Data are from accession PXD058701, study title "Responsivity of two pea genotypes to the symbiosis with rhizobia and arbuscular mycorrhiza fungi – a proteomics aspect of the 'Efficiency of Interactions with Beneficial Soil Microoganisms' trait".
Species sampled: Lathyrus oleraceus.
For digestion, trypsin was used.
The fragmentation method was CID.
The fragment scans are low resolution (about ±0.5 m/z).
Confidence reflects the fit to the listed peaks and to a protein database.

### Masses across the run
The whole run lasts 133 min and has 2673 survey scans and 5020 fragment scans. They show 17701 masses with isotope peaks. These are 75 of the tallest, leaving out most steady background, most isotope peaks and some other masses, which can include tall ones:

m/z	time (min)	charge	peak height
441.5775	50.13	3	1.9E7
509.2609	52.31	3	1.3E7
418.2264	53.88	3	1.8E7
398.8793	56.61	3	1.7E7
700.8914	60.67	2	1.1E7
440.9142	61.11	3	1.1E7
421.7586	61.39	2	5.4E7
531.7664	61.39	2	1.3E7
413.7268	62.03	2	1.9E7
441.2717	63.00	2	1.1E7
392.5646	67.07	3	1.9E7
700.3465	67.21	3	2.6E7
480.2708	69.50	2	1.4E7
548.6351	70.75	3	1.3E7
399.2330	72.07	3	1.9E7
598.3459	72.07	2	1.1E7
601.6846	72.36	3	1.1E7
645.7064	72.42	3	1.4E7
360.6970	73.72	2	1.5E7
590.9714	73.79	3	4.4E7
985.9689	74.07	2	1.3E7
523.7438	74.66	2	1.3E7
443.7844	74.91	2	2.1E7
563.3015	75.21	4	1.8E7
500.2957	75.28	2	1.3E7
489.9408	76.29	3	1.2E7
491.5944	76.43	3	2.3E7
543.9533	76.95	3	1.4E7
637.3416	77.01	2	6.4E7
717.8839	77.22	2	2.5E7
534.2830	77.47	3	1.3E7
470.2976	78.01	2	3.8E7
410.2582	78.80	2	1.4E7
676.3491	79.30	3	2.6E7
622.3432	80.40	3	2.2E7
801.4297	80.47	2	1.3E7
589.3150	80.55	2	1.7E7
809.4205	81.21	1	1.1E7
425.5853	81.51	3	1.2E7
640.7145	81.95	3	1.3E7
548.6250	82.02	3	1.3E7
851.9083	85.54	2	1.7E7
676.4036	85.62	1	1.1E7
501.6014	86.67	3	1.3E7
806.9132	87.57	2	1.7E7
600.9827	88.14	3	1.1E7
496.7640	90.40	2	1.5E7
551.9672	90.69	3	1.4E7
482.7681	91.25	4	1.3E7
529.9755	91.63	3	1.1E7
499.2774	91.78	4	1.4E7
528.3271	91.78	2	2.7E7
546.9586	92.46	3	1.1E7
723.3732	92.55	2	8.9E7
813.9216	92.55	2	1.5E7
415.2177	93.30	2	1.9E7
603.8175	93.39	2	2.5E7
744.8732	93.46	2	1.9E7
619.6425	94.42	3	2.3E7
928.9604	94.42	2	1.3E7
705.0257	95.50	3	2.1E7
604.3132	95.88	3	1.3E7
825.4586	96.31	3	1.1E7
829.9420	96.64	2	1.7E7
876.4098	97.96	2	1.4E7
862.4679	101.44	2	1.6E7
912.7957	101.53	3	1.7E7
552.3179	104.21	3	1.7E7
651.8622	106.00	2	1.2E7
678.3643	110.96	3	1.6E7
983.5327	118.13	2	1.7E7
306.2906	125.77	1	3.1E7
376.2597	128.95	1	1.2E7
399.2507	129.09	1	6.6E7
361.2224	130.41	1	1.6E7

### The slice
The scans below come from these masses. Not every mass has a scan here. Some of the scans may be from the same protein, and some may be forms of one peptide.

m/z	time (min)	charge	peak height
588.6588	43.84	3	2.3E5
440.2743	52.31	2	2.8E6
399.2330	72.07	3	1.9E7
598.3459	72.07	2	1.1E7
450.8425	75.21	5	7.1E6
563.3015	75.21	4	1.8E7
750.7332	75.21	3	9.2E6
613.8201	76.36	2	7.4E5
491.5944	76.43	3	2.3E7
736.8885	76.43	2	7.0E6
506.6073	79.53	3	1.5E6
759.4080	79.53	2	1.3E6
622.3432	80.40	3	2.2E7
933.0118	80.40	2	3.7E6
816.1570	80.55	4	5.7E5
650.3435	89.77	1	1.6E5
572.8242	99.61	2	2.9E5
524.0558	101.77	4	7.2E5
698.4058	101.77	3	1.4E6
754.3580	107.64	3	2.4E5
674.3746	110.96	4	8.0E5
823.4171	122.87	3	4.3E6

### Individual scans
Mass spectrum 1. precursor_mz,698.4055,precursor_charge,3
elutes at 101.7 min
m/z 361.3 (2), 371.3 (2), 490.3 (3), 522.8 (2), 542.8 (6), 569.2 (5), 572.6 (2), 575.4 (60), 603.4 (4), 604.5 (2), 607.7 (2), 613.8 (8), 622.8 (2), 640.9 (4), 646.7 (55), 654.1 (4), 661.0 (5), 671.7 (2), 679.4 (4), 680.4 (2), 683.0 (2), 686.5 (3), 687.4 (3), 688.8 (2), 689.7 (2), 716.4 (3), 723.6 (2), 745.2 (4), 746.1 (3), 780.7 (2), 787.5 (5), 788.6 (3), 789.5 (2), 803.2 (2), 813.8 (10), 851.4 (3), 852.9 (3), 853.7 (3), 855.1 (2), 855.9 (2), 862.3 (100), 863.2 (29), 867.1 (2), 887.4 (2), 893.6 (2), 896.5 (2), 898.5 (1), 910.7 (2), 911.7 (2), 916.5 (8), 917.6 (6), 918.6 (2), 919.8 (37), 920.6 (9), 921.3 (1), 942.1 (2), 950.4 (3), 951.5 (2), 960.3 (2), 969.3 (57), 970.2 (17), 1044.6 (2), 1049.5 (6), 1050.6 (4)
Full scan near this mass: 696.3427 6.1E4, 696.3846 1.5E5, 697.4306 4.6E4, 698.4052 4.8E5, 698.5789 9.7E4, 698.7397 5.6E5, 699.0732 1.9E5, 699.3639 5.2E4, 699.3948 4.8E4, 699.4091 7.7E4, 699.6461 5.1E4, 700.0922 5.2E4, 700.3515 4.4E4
Ranked matches:
- GVVDPHFVVVKEALLETIK, 99%
Source protein: Leghemoglobin Lb120-1 (O80405)
Interpreted peaks:
m/z 361.3 (2) (none), 371.3 (2) (none), 490.3 (3) (y4), 522.8 (2) (y9 2+), 542.8 (6) (none), 569.2 (5) (none), 572.6 (2) (none), 575.4 (60) (y15 3+), 603.4 (4) (y5), 604.5 (2) (y5 isotope), 607.7 (2) (none), 613.8 (8) (y16 3+ or y11-NH3 2+), 622.8 (2) (none), 640.9 (4) (none), 646.7 (55) (y17 3+), 654.1 (4) (b12 2+), 661.0 (5) (none), 671.7 (2) (none), 679.4 (4) (none), 680.4 (2) (none), 683.0 (2) (none), 686.5 (3) (none), 687.4 (3) (none), 688.8 (2) (none), 689.7 (2) (none), 716.4 (3) (y6), 723.6 (2) (none), 745.2 (4) (none), 746.1 (3) (none), 780.7 (2) (none), 787.5 (5) (y7), 788.6 (3) (y7 isotope), 789.5 (2) (none), 803.2 (2) (none), 813.8 (10) (y14 2+), 851.4 (3) (b8), 852.9 (3) (none), 853.7 (3) (none), 855.1 (2) (none), 855.9 (2) (none), 862.3 (100) (y15 2+), 863.2 (29) (none), 867.1 (2) (none), 887.4 (2) (none), 893.6 (2) (none), 896.5 (2) (none), 898.5 (1) (none), 910.7 (2) (none), 911.7 (2) (none), 916.5 (8) (y8), 917.6 (6) (none), 918.6 (2) (none), 919.8 (37) (y16 2+), 920.6 (9) (none), 921.3 (1) (none), 942.1 (2) (none), 950.4 (3) (b9), 951.5 (2) (b9 isotope), 960.3 (2) (none), 969.3 (57) (y17 2+), 970.2 (17) (none), 1044.6 (2) (y9), 1049.5 (6) (b10), 1050.6 (4) (b10 isotope)

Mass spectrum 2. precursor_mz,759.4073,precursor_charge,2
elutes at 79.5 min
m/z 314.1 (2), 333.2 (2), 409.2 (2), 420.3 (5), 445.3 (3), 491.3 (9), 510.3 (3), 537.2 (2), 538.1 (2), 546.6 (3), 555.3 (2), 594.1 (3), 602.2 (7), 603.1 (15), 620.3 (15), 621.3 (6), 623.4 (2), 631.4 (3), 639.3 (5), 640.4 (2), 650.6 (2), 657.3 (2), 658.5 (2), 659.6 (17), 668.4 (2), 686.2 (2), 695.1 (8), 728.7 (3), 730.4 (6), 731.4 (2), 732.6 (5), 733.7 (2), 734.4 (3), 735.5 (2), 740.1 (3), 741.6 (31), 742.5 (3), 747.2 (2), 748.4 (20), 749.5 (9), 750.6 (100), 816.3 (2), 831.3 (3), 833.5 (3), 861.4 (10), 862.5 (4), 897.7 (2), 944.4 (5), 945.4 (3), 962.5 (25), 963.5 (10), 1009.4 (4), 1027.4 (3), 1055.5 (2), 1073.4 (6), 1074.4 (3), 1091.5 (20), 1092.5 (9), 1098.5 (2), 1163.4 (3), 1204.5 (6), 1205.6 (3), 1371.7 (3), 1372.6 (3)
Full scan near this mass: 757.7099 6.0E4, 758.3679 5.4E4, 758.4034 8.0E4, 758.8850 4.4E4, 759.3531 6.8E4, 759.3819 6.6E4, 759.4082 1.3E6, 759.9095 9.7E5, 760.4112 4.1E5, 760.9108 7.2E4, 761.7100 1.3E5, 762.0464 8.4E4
Ranked matches:
- EALLETIKEASGEK, 99%
Source protein: Leghemoglobin Lb120-1 (O80405)
Interpreted peaks:
m/z 314.1 (2) (b3), 333.2 (2) (y3), 409.2 (2) (b4-H2O), 420.3 (5) (none), 445.3 (3) (none), 491.3 (9) (y5), 510.3 (3) (none), 537.2 (2) (none), 538.1 (2) (none), 546.6 (3) (none), 555.3 (2) (none), 594.1 (3) (none), 602.2 (7) (y6-H2O), 603.1 (15) (y11 2+), 620.3 (15) (y6), 621.3 (6) (y6 isotope), 623.4 (2) (none), 631.4 (3) (none), 639.3 (5) (b6-H2O), 640.4 (2) (b6-H2O isotope), 650.6 (2) (none), 657.3 (2) (b6), 658.5 (2) (none), 659.6 (17) (y12 2+), 668.4 (2) (none), 686.2 (2) (none), 695.1 (8) (y13 2+), 728.7 (3) (none), 730.4 (6) (y7-H2O), 731.4 (2) (none), 732.6 (5) (none), 733.7 (2) (none), 734.4 (3) (none), 735.5 (2) (none), 740.1 (3) (none), 741.6 (31) (none), 742.5 (3) (none), 747.2 (2) (none), 748.4 (20) (y7), 749.5 (9) (y7 isotope), 750.6 (100) (precursor-H2O 2+), 816.3 (2) (none), 831.3 (3) (none), 833.5 (3) (none), 861.4 (10) (y8), 862.5 (4) (y8 isotope), 897.7 (2) (none), 944.4 (5) (y9-H2O), 945.4 (3) (none), 962.5 (25) (y9), 963.5 (10) (y9 isotope), 1009.4 (4) (none), 1027.4 (3) (none), 1055.5 (2) (none), 1073.4 (6) (y10-H2O), 1074.4 (3) (none), 1091.5 (20) (y10), 1092.5 (9) (y10 isotope), 1098.5 (2) (b10), 1163.4 (3) (none), 1204.5 (6) (y11), 1205.6 (3) (y11 isotope), 1371.7 (3) (none), 1372.6 (3) (none)

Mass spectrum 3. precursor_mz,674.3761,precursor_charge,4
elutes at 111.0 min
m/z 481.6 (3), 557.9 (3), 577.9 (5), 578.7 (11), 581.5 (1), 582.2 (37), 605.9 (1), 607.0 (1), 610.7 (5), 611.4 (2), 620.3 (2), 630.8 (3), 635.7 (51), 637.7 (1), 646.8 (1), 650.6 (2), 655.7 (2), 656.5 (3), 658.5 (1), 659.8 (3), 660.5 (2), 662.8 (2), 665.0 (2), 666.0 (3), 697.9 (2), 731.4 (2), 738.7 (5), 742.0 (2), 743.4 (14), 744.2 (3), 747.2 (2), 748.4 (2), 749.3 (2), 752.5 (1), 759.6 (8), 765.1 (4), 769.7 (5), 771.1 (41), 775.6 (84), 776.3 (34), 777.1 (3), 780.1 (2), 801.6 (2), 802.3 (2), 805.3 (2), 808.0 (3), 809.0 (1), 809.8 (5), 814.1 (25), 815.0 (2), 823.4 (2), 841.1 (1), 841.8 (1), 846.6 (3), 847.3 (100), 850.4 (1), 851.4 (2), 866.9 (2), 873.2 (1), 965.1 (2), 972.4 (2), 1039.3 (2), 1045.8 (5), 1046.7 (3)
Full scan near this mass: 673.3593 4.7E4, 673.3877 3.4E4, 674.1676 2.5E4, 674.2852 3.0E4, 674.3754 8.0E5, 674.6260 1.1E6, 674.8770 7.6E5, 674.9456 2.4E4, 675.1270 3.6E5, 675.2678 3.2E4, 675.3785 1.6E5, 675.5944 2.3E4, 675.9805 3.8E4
Ranked matches:
- GVVDPHFVVVKEALLETIKEASGEK, 99%
Source protein: Leghemoglobin Lb120-1 (O80405)
Interpreted peaks:
m/z 481.6 (3) (none), 557.9 (3) (none), 577.9 (5) (none), 578.7 (11) (b16 3+), 581.5 (1) (none), 582.2 (37) (none), 605.9 (1) (none), 607.0 (1) (none), 610.7 (5) (none), 611.4 (2) (none), 620.3 (2) (y6), 630.8 (3) (none), 635.7 (51) (none), 637.7 (1) (none), 646.8 (1) (none), 650.6 (2) (none), 655.7 (2) (none), 656.5 (3) (none), 658.5 (1) (none), 659.8 (3) (none), 660.5 (2) (none), 662.8 (2) (none), 665.0 (2) (none), 666.0 (3) (none), 697.9 (2) (none), 731.4 (2) (none), 738.7 (5) (none), 742.0 (2) (none), 743.4 (14) (y20 3+), 744.2 (3) (none), 747.2 (2) (none), 748.4 (2) (none), 749.3 (2) (none), 752.5 (1) (none), 759.6 (8) (y14 2+), 765.1 (4) (none), 769.7 (5) (none), 771.1 (41) (none), 775.6 (84) (y21 3+), 776.3 (34) (none), 777.1 (3) (none), 780.1 (2) (none), 801.6 (2) (none), 802.3 (2) (none), 805.3 (2) (none), 808.0 (3) (none), 809.0 (1) (none), 809.8 (5) (none), 814.1 (25) (y22 3+), 815.0 (2) (none), 823.4 (2) (none), 841.1 (1) (none), 841.8 (1) (none), 846.6 (3) (none), 847.3 (100) (none), 850.4 (1) (none), 851.4 (2) (none), 866.9 (2) (none), 873.2 (1) (none), 965.1 (2) (none), 972.4 (2) (none), 1039.3 (2) (none), 1045.8 (5) (y19 2+), 1046.7 (3) (none)

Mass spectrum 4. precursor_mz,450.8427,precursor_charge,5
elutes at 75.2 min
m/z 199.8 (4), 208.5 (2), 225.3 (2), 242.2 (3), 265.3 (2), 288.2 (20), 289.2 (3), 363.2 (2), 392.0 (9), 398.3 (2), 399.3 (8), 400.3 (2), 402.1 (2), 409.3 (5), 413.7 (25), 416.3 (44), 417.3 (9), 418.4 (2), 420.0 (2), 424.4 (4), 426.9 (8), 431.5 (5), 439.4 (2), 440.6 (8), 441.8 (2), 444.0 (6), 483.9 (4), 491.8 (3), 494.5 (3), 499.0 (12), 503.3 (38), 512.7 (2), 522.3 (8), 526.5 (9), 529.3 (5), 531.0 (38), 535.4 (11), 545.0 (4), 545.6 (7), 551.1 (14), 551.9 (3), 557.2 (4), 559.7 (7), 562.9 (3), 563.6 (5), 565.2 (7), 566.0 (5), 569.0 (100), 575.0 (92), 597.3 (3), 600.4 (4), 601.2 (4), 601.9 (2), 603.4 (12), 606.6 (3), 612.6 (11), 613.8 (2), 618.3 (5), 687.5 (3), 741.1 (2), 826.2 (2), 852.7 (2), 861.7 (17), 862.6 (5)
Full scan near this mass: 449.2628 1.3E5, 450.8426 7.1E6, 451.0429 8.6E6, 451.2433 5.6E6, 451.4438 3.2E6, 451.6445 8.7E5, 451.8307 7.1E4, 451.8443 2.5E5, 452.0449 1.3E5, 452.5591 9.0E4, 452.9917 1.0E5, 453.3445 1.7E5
Ranked matches:
- LQAHAEKVFGMVHDSAIQLR, 99%
Source protein: Leghemoglobin Lb120-1 (O80405)
Interpreted peaks:
m/z 199.8 (4) (none), 208.5 (2) (none), 225.3 (2) (none), 242.2 (3) (b2), 265.3 (2) (none), 288.2 (20) (y2), 289.2 (3) (none), 363.2 (2) (none), 392.0 (9) (none), 398.3 (2) (none), 399.3 (8) (none), 400.3 (2) (none), 402.1 (2) (none), 409.3 (5) (none), 413.7 (25) (none), 416.3 (44) (y3), 417.3 (9) (y3 isotope), 418.4 (2) (none), 420.0 (2) (none), 424.4 (4) (none), 426.9 (8) (none), 431.5 (5) (none), 439.4 (2) (none), 440.6 (8) (none), 441.8 (2) (none), 444.0 (6) (none), 483.9 (4) (none), 491.8 (3) (none), 494.5 (3) (none), 499.0 (12) (none), 503.3 (38) (b5-H2O), 512.7 (2) (none), 522.3 (8) (none), 526.5 (9) (none), 529.3 (5) (y4), 531.0 (38) (none), 535.4 (11) (none), 545.0 (4) (none), 545.6 (7) (none), 551.1 (14) (b15 3+), 551.9 (3) (none), 557.2 (4) (none), 559.7 (7) (none), 562.9 (3) (none), 563.6 (5) (none), 565.2 (7) (none), 566.0 (5) (none), 569.0 (100) (none), 575.0 (92) (b16 3+), 597.3 (3) (none), 600.4 (4) (y5), 601.2 (4) (none), 601.9 (2) (none), 603.4 (12) (none), 606.6 (3) (none), 612.6 (11) (b17 3+), 613.8 (2) (none), 618.3 (5) (none), 687.5 (3) (none), 741.1 (2) (none), 826.2 (2) (none), 852.7 (2) (none), 861.7 (17) (b16 2+), 862.6 (5) (none)

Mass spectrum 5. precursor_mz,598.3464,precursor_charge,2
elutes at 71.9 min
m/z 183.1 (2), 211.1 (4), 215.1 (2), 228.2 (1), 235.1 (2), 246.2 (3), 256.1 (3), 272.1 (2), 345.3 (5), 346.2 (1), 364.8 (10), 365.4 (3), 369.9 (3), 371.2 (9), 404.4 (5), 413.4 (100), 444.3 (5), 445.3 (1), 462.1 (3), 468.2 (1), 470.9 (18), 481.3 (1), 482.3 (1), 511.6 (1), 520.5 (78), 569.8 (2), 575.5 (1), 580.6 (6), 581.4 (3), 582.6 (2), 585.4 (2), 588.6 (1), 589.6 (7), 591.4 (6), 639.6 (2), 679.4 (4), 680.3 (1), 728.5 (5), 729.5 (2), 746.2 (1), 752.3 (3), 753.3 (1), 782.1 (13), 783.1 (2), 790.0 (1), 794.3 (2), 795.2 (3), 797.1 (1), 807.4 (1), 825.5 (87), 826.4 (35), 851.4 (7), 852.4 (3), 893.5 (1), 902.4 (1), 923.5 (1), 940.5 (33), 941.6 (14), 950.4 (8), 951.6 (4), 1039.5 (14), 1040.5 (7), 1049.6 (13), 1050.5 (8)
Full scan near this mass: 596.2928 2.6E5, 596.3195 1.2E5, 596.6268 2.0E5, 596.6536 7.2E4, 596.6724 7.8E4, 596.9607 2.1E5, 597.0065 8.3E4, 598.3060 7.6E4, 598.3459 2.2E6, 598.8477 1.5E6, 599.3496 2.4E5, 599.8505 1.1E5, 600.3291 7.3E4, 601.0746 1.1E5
Against scan 1, the neutral mass is about 897.52 Da lighter. Recurring here: scan 1's b8, b9 and b10. Moved by the same mass, divided by the ion's charge: that scan's y14 2+ to 364.8 (y6 2+ here), y15 2+ to 413.4 (y7 2+ here), y16 2+ to 470.9 (y8 2+ here), y17 2+ to 520.5 (y9 2+ here).
Ranked matches:
- GVVDPHFVVVK, 99%
Source protein: Leghemoglobin Lb120-1 (O80405)
Interpreted peaks:
m/z 183.1 (2) (none), 211.1 (4) (none), 215.1 (2) (none), 228.2 (1) (none), 235.1 (2) (none), 246.2 (3) (y2), 256.1 (3) (b3), 272.1 (2) (none), 345.3 (5) (y3), 346.2 (1) (none), 364.8 (10) (y6 2+), 365.4 (3) (none), 369.9 (3) (none), 371.2 (9) (b4), 404.4 (5) (none), 413.4 (100) (y7 2+), 444.3 (5) (y4), 445.3 (1) (y4 isotope), 462.1 (3) (none), 468.2 (1) (b5), 470.9 (18) (y8 2+), 481.3 (1) (none), 482.3 (1) (none), 511.6 (1) (none), 520.5 (78) (y9 2+), 569.8 (2) (y10 2+), 575.5 (1) (none), 580.6 (6) (none), 581.4 (3) (none), 582.6 (2) (none), 585.4 (2) (none), 588.6 (1) (none), 589.6 (7) (none), 591.4 (6) (y5), 639.6 (2) (none), 679.4 (4) (none), 680.3 (1) (none), 728.5 (5) (y6), 729.5 (2) (y6 isotope), 746.2 (1) (none), 752.3 (3) (b7), 753.3 (1) (b7 isotope), 782.1 (13) (none), 783.1 (2) (none), 790.0 (1) (none), 794.3 (2) (none), 795.2 (3) (none), 797.1 (1) (none), 807.4 (1) (none), 825.5 (87) (y7), 826.4 (35) (y7 isotope), 851.4 (7) (b8), 852.4 (3) (b8 isotope), 893.5 (1) (none), 902.4 (1) (none), 923.5 (1) (none), 940.5 (33) (y8), 941.6 (14) (y8 isotope), 950.4 (8) (b9), 951.6 (4) (b9 isotope), 1039.5 (14) (y9), 1040.5 (7) (y9 isotope), 1049.6 (13) (b10), 1050.5 (8) (b10 isotope)

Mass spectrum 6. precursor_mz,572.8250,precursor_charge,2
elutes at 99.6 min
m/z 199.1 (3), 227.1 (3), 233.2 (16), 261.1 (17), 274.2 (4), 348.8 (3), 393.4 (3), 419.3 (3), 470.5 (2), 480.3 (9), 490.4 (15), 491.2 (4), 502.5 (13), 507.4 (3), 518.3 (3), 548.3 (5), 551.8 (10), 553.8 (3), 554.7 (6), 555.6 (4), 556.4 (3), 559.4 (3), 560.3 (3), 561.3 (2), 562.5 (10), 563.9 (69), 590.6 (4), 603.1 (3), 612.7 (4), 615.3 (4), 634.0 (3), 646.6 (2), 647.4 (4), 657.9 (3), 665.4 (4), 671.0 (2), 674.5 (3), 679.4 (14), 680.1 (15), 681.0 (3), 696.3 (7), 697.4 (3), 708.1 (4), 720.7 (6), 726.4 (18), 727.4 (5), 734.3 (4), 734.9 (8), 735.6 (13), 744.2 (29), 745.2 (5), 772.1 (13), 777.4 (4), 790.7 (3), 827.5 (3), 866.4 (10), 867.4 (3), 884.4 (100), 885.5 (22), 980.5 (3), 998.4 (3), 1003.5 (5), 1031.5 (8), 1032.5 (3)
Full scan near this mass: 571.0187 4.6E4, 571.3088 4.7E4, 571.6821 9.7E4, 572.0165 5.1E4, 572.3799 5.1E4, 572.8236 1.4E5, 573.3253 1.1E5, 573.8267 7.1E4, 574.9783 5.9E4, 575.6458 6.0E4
Ranked matches:
- IFGTFVSFVK, 99%
Source protein: Glutathione S-transferase dhar2 (KIW84_033388, A0A9D5AZW0)
Interpreted peaks:
m/z 199.1 (3) (none), 227.1 (3) (none), 233.2 (16) (a2), 261.1 (17) (b2), 274.2 (4) (none), 348.8 (3) (none), 393.4 (3) (none), 419.3 (3) (b4), 470.5 (2) (none), 480.3 (9) (y4), 490.4 (15) (none), 491.2 (4) (none), 502.5 (13) (none), 507.4 (3) (none), 518.3 (3) (none), 548.3 (5) (b5-H2O), 551.8 (10) (none), 553.8 (3) (none), 554.7 (6) (none), 555.6 (4) (none), 556.4 (3) (none), 559.4 (3) (none), 560.3 (3) (none), 561.3 (2) (none), 562.5 (10) (none), 563.9 (69) (precursor-H2O 2+), 590.6 (4) (none), 603.1 (3) (none), 612.7 (4) (none), 615.3 (4) (none), 634.0 (3) (none), 646.6 (2) (none), 647.4 (4) (none), 657.9 (3) (none), 665.4 (4) (b6), 671.0 (2) (none), 674.5 (3) (none), 679.4 (14) (none), 680.1 (15) (none), 681.0 (3) (none), 696.3 (7) (none), 697.4 (3) (none), 708.1 (4) (none), 720.7 (6) (none), 726.4 (18) (y6), 727.4 (5) (y6 isotope), 734.3 (4) (b7-H2O), 734.9 (8) (none), 735.6 (13) (none), 744.2 (29) (none), 745.2 (5) (none), 772.1 (13) (none), 777.4 (4) (none), 790.7 (3) (none), 827.5 (3) (y7), 866.4 (10) (y8-H2O), 867.4 (3) (none), 884.4 (100) (y8), 885.5 (22) (y8 isotope), 980.5 (3) (b9-H2O), 998.4 (3) (b9), 1003.5 (5) (none), 1031.5 (8) (y9), 1032.5 (3) (y9 isotope)

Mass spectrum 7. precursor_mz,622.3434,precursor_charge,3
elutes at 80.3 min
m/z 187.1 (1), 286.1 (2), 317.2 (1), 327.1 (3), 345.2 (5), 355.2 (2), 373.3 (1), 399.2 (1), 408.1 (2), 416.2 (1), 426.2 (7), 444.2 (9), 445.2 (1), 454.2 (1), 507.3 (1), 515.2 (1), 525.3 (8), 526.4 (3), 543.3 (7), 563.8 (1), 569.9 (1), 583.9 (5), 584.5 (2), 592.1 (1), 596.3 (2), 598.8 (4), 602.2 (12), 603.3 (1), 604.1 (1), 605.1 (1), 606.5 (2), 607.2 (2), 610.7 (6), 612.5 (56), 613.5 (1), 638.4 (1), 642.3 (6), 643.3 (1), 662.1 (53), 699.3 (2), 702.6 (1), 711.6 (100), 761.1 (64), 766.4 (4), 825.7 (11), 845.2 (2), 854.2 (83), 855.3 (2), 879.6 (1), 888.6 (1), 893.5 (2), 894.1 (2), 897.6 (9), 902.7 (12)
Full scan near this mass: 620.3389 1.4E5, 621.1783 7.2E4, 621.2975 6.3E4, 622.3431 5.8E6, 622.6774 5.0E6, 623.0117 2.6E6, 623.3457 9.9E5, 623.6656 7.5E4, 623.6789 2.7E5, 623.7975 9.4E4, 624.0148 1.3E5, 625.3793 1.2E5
Ranked matches:
- ASGEVVVGDATLGAIHIQK, 99%
Source protein: Leghemoglobin Lb120-1 (O80405)
Interpreted peaks:
m/z 187.1 (1) (none), 286.1 (2) (none), 317.2 (1) (none), 327.1 (3) (b4-H2O), 345.2 (5) (b4), 355.2 (2) (none), 373.3 (1) (none), 399.2 (1) (none), 408.1 (2) (none), 416.2 (1) (none), 426.2 (7) (b5-H2O), 444.2 (9) (b5), 445.2 (1) (b5 isotope), 454.2 (1) (none), 507.3 (1) (none), 515.2 (1) (none), 525.3 (8) (y4), 526.4 (3) (none), 543.3 (7) (b6), 563.8 (1) (none), 569.9 (1) (none), 583.9 (5) (y11 2+), 584.5 (2) (none), 592.1 (1) (none), 596.3 (2) (none), 598.8 (4) (y18 3+), 602.2 (12) (none), 603.3 (1) (none), 604.1 (1) (none), 605.1 (1) (none), 606.5 (2) (none), 607.2 (2) (none), 610.7 (6) (none), 612.5 (56) (y12 2+), 613.5 (1) (none), 638.4 (1) (none), 642.3 (6) (b7), 643.3 (1) (b7 isotope), 662.1 (53) (y13 2+), 699.3 (2) (none), 702.6 (1) (none), 711.6 (100) (y14 2+), 761.1 (64) (y15 2+), 766.4 (4) (y7), 825.7 (11) (y16 2+), 845.2 (2) (none), 854.2 (83) (y17 2+), 855.3 (2) (none), 879.6 (1) (none), 888.6 (1) (none), 893.5 (2) (none), 894.1 (2) (none), 897.6 (9) (y18 2+), 902.7 (12) (none)

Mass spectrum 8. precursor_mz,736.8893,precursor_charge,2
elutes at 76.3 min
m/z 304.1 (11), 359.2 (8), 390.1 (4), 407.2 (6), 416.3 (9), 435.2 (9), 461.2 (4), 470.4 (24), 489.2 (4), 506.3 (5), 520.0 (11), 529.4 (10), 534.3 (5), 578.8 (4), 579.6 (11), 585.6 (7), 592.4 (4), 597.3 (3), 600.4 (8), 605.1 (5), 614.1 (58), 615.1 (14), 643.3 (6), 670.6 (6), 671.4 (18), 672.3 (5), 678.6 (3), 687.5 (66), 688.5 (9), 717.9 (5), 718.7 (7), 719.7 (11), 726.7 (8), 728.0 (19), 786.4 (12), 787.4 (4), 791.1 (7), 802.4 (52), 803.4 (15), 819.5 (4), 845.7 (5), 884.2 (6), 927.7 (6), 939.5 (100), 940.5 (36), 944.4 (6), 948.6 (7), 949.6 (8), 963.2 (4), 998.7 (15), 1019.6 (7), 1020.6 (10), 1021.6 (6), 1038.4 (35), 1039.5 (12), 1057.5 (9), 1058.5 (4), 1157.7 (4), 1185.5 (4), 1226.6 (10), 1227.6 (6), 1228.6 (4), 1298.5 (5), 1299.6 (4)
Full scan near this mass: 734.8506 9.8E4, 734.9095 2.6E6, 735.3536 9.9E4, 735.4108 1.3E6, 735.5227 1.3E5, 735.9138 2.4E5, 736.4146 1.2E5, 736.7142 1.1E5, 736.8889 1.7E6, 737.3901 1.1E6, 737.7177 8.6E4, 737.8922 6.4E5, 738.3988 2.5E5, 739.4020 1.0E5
Compared with scan 4, the neutral mass is about 777.41 Da lighter. The peaks in common include that scan's y3, y4 and y5.
Ranked matches:
- VFGMVHDSAIQLR, 99%
Source protein: Leghemoglobin Lb120-1 (O80405)
Interpreted peaks:
m/z 304.1 (11) (b3), 359.2 (8) (none), 390.1 (4) (none), 407.2 (6) (a4), 416.3 (9) (y3), 435.2 (9) (b4), 461.2 (4) (none), 470.4 (24) (y8 2+), 489.2 (4) (none), 506.3 (5) (a5), 520.0 (11) (y9 2+), 529.4 (10) (y4), 534.3 (5) (b5), 578.8 (4) (none), 579.6 (11) (none), 585.6 (7) (none), 592.4 (4) (none), 597.3 (3) (none), 600.4 (8) (y5), 605.1 (5) (none), 614.1 (58) (y11 2+), 615.1 (14) (none), 643.3 (6) (a6), 670.6 (6) (none), 671.4 (18) (b6), 672.3 (5) (b6 isotope), 678.6 (3) (none), 687.5 (66) (y6), 688.5 (9) (y6 isotope), 717.9 (5) (none), 718.7 (7) (none), 719.7 (11) (none), 726.7 (8) (none), 728.0 (19) (precursor-H2O 2+), 786.4 (12) (b7), 787.4 (4) (b7 isotope), 791.1 (7) (none), 802.4 (52) (y7), 803.4 (15) (y7 isotope), 819.5 (4) (none), 845.7 (5) (none), 884.2 (6) (none), 927.7 (6) (none), 939.5 (100) (y8), 940.5 (36) (y8 isotope), 944.4 (6) (b9), 948.6 (7) (none), 949.6 (8) (none), 963.2 (4) (none), 998.7 (15) (none), 1019.6 (7) (none), 1020.6 (10) (y9-H2O), 1021.6 (6) (none), 1038.4 (35) (y9), 1039.5 (12) (none), 1057.5 (9) (b10), 1058.5 (4) (b10 isotope), 1157.7 (4) (a11), 1185.5 (4) (b11), 1226.6 (10) (y11), 1227.6 (6) (y11 isotope), 1228.6 (4) (none), 1298.5 (5) (none), 1299.6 (4) (none)

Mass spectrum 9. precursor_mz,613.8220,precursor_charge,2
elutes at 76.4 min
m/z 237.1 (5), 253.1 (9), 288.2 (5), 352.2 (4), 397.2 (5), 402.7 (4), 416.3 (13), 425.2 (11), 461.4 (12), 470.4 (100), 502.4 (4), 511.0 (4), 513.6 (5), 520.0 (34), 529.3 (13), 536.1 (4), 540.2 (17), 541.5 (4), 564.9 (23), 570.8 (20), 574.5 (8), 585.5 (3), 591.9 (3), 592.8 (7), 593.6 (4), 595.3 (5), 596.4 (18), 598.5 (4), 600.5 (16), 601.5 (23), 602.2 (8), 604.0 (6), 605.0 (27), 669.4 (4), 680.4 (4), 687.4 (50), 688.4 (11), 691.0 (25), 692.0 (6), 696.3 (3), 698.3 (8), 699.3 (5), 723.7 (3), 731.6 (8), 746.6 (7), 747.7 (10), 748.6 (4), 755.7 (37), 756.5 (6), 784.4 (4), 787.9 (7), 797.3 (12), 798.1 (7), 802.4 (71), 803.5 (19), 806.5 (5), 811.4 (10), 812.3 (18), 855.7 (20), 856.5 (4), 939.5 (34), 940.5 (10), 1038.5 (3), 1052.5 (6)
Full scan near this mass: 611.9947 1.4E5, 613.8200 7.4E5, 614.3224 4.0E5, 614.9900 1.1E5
Relative to scan 8, the neutral mass is about 246.13 Da lighter. Shared peaks include scan 8's y3, y4, y5, y6, y7, y9 and y9 2+. Moved by the same mass: that scan's b6 to 425.2 (b4 here), b7 to 540.2 (b5 here), b9 to 698.3 (b7 here), b10 to 811.4 (b8 here).
Ranked matches:
- GMVHDSAIQLR, 99%
Source protein: Leghemoglobin Lb120-1 (O80405)
Interpreted peaks:
m/z 237.1 (5) (none), 253.1 (9) (none), 288.2 (5) (none), 352.2 (4) (none), 397.2 (5) (a4), 402.7 (4) (none), 416.3 (13) (y3), 425.2 (11) (b4), 461.4 (12) (y8-H2O 2+ or b9-H2O 2+), 470.4 (100) (y8 2+ or b9 2+), 502.4 (4) (none), 511.0 (4) (none), 513.6 (5) (none), 520.0 (34) (y9 2+), 529.3 (13) (y4), 536.1 (4) (none), 540.2 (17) (b5), 541.5 (4) (none), 564.9 (23) (none), 570.8 (20) (none), 574.5 (8) (none), 585.5 (3) (none), 591.9 (3) (none), 592.8 (7) (none), 593.6 (4) (none), 595.3 (5) (none), 596.4 (18) (none), 598.5 (4) (none), 600.5 (16) (y5), 601.5 (23) (none), 602.2 (8) (none), 604.0 (6) (none), 605.0 (27) (precursor-H2O 2+), 669.4 (4) (y6-H2O), 680.4 (4) (b7-H2O), 687.4 (50) (y6), 688.4 (11) (y6 isotope), 691.0 (25) (none), 692.0 (6) (none), 696.3 (3) (none), 698.3 (8) (b7), 699.3 (5) (b7 isotope), 723.7 (3) (none), 731.6 (8) (none), 746.6 (7) (none), 747.7 (10) (none), 748.6 (4) (none), 755.7 (37) (none), 756.5 (6) (none), 784.4 (4) (y7-H2O), 787.9 (7) (none), 797.3 (12) (none), 798.1 (7) (none), 802.4 (71) (y7), 803.5 (19) (y7 isotope), 806.5 (5) (none), 811.4 (10) (b8), 812.3 (18) (none), 855.7 (20) (none), 856.5 (4) (none), 939.5 (34) (y8 or b9), 940.5 (10) (none), 1038.5 (3) (y9), 1052.5 (6) (b10)

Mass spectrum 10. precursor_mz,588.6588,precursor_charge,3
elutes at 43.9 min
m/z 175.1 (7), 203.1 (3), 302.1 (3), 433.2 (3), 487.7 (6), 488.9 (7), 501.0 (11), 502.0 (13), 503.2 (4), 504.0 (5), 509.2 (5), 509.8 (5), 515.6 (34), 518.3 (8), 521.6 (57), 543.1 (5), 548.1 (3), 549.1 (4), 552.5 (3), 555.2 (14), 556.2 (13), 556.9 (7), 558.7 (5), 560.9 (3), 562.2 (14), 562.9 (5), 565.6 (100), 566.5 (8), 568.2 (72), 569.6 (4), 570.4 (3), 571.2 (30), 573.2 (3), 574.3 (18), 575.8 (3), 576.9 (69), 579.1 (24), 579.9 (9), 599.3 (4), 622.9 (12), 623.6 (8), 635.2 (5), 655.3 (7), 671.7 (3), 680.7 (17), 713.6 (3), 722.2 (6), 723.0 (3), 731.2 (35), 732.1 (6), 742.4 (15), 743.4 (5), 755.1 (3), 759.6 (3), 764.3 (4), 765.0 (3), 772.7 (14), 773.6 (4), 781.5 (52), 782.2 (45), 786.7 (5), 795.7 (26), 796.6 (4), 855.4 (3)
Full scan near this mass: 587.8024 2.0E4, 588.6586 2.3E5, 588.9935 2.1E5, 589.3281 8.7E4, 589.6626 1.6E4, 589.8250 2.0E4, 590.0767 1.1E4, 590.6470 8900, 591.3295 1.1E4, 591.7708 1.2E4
Ranked matches: none found

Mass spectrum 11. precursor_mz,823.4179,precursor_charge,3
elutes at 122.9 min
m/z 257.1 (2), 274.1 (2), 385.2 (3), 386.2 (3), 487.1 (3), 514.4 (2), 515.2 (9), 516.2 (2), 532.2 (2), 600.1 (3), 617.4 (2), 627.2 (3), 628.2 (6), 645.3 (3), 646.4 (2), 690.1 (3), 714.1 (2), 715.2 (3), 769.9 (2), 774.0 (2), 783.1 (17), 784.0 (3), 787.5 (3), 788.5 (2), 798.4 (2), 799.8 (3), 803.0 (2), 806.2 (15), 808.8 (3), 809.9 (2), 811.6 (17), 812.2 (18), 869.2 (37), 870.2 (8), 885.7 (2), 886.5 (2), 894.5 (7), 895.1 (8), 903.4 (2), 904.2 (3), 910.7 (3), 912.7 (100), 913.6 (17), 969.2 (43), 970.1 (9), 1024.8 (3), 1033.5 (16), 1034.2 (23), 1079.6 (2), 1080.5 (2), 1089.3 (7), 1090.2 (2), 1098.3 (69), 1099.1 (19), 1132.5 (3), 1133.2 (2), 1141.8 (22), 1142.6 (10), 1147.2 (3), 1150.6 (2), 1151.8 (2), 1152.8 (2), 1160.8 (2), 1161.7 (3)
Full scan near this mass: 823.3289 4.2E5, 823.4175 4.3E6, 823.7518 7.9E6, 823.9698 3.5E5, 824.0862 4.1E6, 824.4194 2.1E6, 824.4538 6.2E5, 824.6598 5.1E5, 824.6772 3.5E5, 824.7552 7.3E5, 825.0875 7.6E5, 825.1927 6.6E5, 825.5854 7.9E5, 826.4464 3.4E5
Ranked matches:
- WSEELSTAWEVAYEGLASAIKK, 99%
Source protein: Leghemoglobin Lb120-1 (O80405)
Interpreted peaks:
m/z 257.1 (2) (none), 274.1 (2) (none), 385.2 (3) (none), 386.2 (3) (none), 487.1 (3) (none), 514.4 (2) (none), 515.2 (9) (b4-NH3), 516.2 (2) (b4-NH3 isotope), 532.2 (2) (b4), 600.1 (3) (none), 617.4 (2) (y6), 627.2 (3) (b5-H2O), 628.2 (6) (none), 645.3 (3) (b5), 646.4 (2) (none), 690.1 (3) (y13 2+), 714.1 (2) (none), 715.2 (3) (none), 769.9 (2) (none), 774.0 (2) (none), 783.1 (17) (y14 2+), 784.0 (3) (none), 787.5 (3) (y8), 788.5 (2) (y8 isotope), 798.4 (2) (none), 799.8 (3) (none), 803.0 (2) (none), 806.2 (15) (none), 808.8 (3) (none), 809.9 (2) (none), 811.6 (17) (none), 812.2 (18) (none), 869.2 (37) (y16 2+), 870.2 (8) (none), 885.7 (2) (none), 886.5 (2) (b8-H2O), 894.5 (7) (none), 895.1 (8) (none), 903.4 (2) (none), 904.2 (3) (none), 910.7 (3) (none), 912.7 (100) (y17 2+), 913.6 (17) (none), 969.2 (43) (y18 2+), 970.1 (9) (none), 1024.8 (3) (none), 1033.5 (16) (y19 2+), 1034.2 (23) (none), 1079.6 (2) (y10), 1080.5 (2) (y10 isotope), 1089.3 (7) (none), 1090.2 (2) (none), 1098.3 (69) (y20 2+), 1099.1 (19) (none), 1132.5 (3) (none), 1133.2 (2) (none), 1141.8 (22) (y21 2+), 1142.6 (10) (none), 1147.2 (3) (none), 1150.6 (2) (none), 1151.8 (2) (none), 1152.8 (2) (none), 1160.8 (2) (none), 1161.7 (3) (b21 2+)

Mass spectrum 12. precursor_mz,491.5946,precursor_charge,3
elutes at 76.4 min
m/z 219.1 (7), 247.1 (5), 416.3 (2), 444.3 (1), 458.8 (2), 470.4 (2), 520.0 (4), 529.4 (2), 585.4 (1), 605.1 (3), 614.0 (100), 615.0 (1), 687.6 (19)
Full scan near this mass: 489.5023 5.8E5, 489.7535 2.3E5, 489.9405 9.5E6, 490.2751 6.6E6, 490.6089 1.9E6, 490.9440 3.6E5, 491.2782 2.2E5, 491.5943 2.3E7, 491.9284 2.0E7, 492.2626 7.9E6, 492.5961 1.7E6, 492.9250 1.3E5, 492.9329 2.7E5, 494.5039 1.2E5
Ranked matches:
- VFGMVHDSAIQLR, 99%
Source protein: Leghemoglobin Lb120-1 (O80405)
Interpreted peaks:
m/z 219.1 (7) (a2), 247.1 (5) (b2), 416.3 (2) (none), 444.3 (1) (none), 458.8 (2) (none), 470.4 (2) (none), 520.0 (4) (y9 2+), 529.4 (2) (none), 585.4 (1) (none), 605.1 (3) (y11-H2O 2+), 614.0 (100) (y11 2+), 615.0 (1) (none), 687.6 (19) (y12 2+ or y6)

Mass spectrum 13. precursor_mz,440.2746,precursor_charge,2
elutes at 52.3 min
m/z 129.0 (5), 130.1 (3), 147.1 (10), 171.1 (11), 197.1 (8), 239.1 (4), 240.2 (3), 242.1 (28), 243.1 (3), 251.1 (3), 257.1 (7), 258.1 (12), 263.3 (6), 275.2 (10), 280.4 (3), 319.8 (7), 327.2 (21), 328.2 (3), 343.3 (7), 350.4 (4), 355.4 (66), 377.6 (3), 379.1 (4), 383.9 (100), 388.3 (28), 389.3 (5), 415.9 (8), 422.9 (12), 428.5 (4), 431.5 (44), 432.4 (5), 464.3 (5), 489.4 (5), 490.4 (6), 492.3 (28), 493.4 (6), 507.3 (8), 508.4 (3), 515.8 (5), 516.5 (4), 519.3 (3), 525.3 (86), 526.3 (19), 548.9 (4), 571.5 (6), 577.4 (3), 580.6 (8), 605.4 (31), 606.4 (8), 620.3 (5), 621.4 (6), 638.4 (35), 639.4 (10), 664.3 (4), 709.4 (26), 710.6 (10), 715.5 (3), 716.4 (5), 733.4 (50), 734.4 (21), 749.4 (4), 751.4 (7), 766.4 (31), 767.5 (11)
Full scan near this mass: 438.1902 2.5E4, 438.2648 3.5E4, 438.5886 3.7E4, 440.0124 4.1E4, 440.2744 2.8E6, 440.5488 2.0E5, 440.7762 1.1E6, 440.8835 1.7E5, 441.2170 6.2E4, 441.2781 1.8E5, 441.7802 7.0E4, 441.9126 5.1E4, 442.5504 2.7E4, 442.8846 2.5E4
Ranked matches:
- LGAIHIQK, 99%
Source protein: Leghemoglobin Lb120-1 (O80405)
Interpreted peaks:
m/z 129.0 (5) (none), 130.1 (3) (none), 147.1 (10) (y1), 171.1 (11) (b2), 197.1 (8) (none), 239.1 (4) (none), 240.2 (3) (none), 242.1 (28) (b3), 243.1 (3) (none), 251.1 (3) (none), 257.1 (7) (y2-H2O), 258.1 (12) (y2-NH3), 263.3 (6) (none), 275.2 (10) (y2), 280.4 (3) (none), 319.8 (7) (none), 327.2 (21) (a4), 328.2 (3) (none), 343.3 (7) (none), 350.4 (4) (none), 355.4 (66) (y6 2+), 377.6 (3) (none), 379.1 (4) (none), 383.9 (100) (y7 2+), 388.3 (28) (y3), 389.3 (5) (y3 isotope), 415.9 (8) (none), 422.9 (12) (none), 428.5 (4) (none), 431.5 (44) (precursor-H2O 2+), 432.4 (5) (none), 464.3 (5) (none), 489.4 (5) (none), 490.4 (6) (none), 492.3 (28) (b5), 493.4 (6) (b5 isotope), 507.3 (8) (y4-H2O), 508.4 (3) (y4-H2O isotope), 515.8 (5) (none), 516.5 (4) (none), 519.3 (3) (none), 525.3 (86) (y4), 526.3 (19) (y4 isotope), 548.9 (4) (none), 571.5 (6) (none), 577.4 (3) (none), 580.6 (8) (none), 605.4 (31) (b6), 606.4 (8) (b6 isotope), 620.3 (5) (none), 621.4 (6) (y5-NH3), 638.4 (35) (y5), 639.4 (10) (y5 isotope), 664.3 (4) (none), 709.4 (26) (y6), 710.6 (10) (y6 isotope), 715.5 (3) (b7-H2O), 716.4 (5) (b7-NH3), 733.4 (50) (b7), 734.4 (21) (b7 isotope), 749.4 (4) (y7-NH3), 751.4 (7) (none), 766.4 (31) (y7), 767.5 (11) (y7 isotope)

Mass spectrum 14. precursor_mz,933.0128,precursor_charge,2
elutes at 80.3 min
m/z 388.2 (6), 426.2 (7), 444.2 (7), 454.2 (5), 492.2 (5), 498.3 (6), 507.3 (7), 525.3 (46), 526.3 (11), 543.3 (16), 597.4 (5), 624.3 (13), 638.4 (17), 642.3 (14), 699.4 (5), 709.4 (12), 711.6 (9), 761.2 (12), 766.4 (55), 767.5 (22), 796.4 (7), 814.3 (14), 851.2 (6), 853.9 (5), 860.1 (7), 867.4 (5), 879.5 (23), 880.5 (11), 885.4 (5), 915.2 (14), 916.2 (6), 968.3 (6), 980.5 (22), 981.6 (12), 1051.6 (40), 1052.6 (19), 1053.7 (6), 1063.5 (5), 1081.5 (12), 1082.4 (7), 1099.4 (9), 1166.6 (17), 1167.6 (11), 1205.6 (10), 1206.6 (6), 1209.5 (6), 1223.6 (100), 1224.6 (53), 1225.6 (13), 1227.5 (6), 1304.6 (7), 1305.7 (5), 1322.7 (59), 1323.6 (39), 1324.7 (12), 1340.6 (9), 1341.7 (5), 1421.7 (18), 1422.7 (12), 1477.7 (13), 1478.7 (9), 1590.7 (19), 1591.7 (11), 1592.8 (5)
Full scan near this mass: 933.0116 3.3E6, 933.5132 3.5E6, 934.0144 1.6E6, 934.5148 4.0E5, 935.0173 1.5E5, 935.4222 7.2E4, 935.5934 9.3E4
The same neutral mass as scan 7, at another charge and at about the same time. Shared peaks include scan 7's b5, b6, b7, y4, y7, y14 2+, y15 2+ and y17 2+.
Ranked matches:
- ASGEVVVGDATLGAIHIQK, 99%
Source protein: Leghemoglobin Lb120-1 (O80405)
Interpreted peaks:
m/z 388.2 (6) (y3), 426.2 (7) (b5-H2O), 444.2 (7) (b5), 454.2 (5) (none), 492.2 (5) (none), 498.3 (6) (none), 507.3 (7) (y4-H2O), 525.3 (46) (y4), 526.3 (11) (none), 543.3 (16) (b6), 597.4 (5) (none), 624.3 (13) (b7-H2O), 638.4 (17) (y5), 642.3 (14) (b7), 699.4 (5) (b8), 709.4 (12) (y6), 711.6 (9) (y14 2+), 761.2 (12) (y15 2+), 766.4 (55) (y7), 767.5 (22) (y7 isotope), 796.4 (7) (b9-H2O), 814.3 (14) (b9), 851.2 (6) (none), 853.9 (5) (y17 2+), 860.1 (7) (b18 2+), 867.4 (5) (b10-H2O), 879.5 (23) (y8), 880.5 (11) (y8 isotope), 885.4 (5) (b10), 915.2 (14) (none), 916.2 (6) (none), 968.3 (6) (b11-H2O), 980.5 (22) (y9), 981.6 (12) (y9 isotope), 1051.6 (40) (y10), 1052.6 (19) (y10 isotope), 1053.7 (6) (none), 1063.5 (5) (none), 1081.5 (12) (b12-H2O), 1082.4 (7) (b12-H2O isotope), 1099.4 (9) (b12), 1166.6 (17) (y11), 1167.6 (11) (y11 isotope), 1205.6 (10) (y12-H2O), 1206.6 (6) (none), 1209.5 (6) (b14-H2O), 1223.6 (100) (y12), 1224.6 (53) (y12 isotope), 1225.6 (13) (none), 1227.5 (6) (b14), 1304.6 (7) (y13-H2O), 1305.7 (5) (none), 1322.7 (59) (y13), 1323.6 (39) (y13 isotope), 1324.7 (12) (none), 1340.6 (9) (b15), 1341.7 (5) (b15 isotope), 1421.7 (18) (y14), 1422.7 (12) (y14 isotope), 1477.7 (13) (b16), 1478.7 (9) (b16 isotope), 1590.7 (19) (b17), 1591.7 (11) (b17 isotope), 1592.8 (5) (none)

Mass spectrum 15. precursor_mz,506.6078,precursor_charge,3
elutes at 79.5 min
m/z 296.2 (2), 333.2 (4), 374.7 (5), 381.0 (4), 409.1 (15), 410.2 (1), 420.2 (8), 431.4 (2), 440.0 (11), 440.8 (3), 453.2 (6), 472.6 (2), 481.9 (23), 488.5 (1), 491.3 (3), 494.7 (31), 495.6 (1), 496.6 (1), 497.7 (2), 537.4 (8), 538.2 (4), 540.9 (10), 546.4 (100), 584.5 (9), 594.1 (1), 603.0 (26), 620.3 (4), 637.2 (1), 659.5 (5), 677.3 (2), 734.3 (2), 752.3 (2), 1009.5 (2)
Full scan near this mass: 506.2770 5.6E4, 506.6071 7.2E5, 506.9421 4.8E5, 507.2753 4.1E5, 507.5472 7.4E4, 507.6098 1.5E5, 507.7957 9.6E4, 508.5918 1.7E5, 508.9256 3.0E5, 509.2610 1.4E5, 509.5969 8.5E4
The same neutral mass as scan 2, at another charge and at about the same time. Shared peaks include scan 2's y3, y5, y6, y11 2+ and y12 2+.
Ranked matches:
- EALLETIKEASGEK, 99%
Source protein: Leghemoglobin Lb120-1 (O80405)
Interpreted peaks:
m/z 296.2 (2) (b3-H2O), 333.2 (4) (y3), 374.7 (5) (y7 2+), 381.0 (4) (none), 409.1 (15) (b4-H2O), 410.2 (1) (b4-H2O isotope), 420.2 (8) (y4), 431.4 (2) (y8 2+), 440.0 (11) (y12 3+), 440.8 (3) (b8-H2O 2+), 453.2 (6) (none), 472.6 (2) (none), 481.9 (23) (y9 2+), 488.5 (1) (none), 491.3 (3) (y5), 494.7 (31) (none), 495.6 (1) (none), 496.6 (1) (none), 497.7 (2) (none), 537.4 (8) (y10-H2O 2+), 538.2 (4) (none), 540.9 (10) (b10-H2O 2+), 546.4 (100) (y10 2+), 584.5 (9) (b11-H2O 2+), 594.1 (1) (none), 603.0 (26) (y11 2+), 620.3 (4) (y6), 637.2 (1) (none), 659.5 (5) (y12 2+), 677.3 (2) (none), 734.3 (2) (none), 752.3 (2) (none), 1009.5 (2) (b9-H2O)

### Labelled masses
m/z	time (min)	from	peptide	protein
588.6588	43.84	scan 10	not assigned	-
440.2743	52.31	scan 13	LGAIHIQK	Leghemoglobin Lb120-1 (O80405)
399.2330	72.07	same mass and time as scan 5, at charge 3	GVVDPHFVVVK	Leghemoglobin Lb120-1 (O80405)
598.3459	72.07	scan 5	GVVDPHFVVVK	Leghemoglobin Lb120-1 (O80405)
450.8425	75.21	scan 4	LQAHAEKVFGMVHDSAIQLR	Leghemoglobin Lb120-1 (O80405)
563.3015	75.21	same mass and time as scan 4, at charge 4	LQAHAEKVFGMVHDSAIQLR	Leghemoglobin Lb120-1 (O80405)
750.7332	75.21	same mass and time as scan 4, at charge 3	LQAHAEKVFGMVHDSAIQLR	Leghemoglobin Lb120-1 (O80405)
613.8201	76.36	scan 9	GMVHDSAIQLR	Leghemoglobin Lb120-1 (O80405)
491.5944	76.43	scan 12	VFGMVHDSAIQLR	Leghemoglobin Lb120-1 (O80405)
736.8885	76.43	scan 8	VFGMVHDSAIQLR	Leghemoglobin Lb120-1 (O80405)
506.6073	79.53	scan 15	EALLETIKEASGEK	Leghemoglobin Lb120-1 (O80405)
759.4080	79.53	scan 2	EALLETIKEASGEK	Leghemoglobin Lb120-1 (O80405)
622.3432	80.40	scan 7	ASGEVVVGDATLGAIHIQK	Leghemoglobin Lb120-1 (O80405)
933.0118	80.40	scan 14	ASGEVVVGDATLGAIHIQK	Leghemoglobin Lb120-1 (O80405)
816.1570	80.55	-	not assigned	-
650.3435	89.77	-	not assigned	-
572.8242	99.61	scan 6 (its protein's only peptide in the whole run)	IFGTFVSFVK	Glutathione S-transferase dhar2 (A0A9D5AZW0) (rests on one peptide)
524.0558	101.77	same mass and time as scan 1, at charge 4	GVVDPHFVVVKEALLETIK	Leghemoglobin Lb120-1 (O80405)
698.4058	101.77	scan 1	GVVDPHFVVVKEALLETIK	Leghemoglobin Lb120-1 (O80405)
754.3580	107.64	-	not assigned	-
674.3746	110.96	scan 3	GVVDPHFVVVKEALLETIKEASGEK	Leghemoglobin Lb120-1 (O80405)
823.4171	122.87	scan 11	WSEELSTAWEVAYEGLASAIKK	Leghemoglobin Lb120-1 (O80405)

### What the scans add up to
- Scans 1, 2, 3, 4, 5, 7, 8, 9, 11, 12, 13, 14 and 15: 10 peptides of Leghemoglobin Lb120-1 (O80405). These scans cover residues 58-143 of its 146 residues.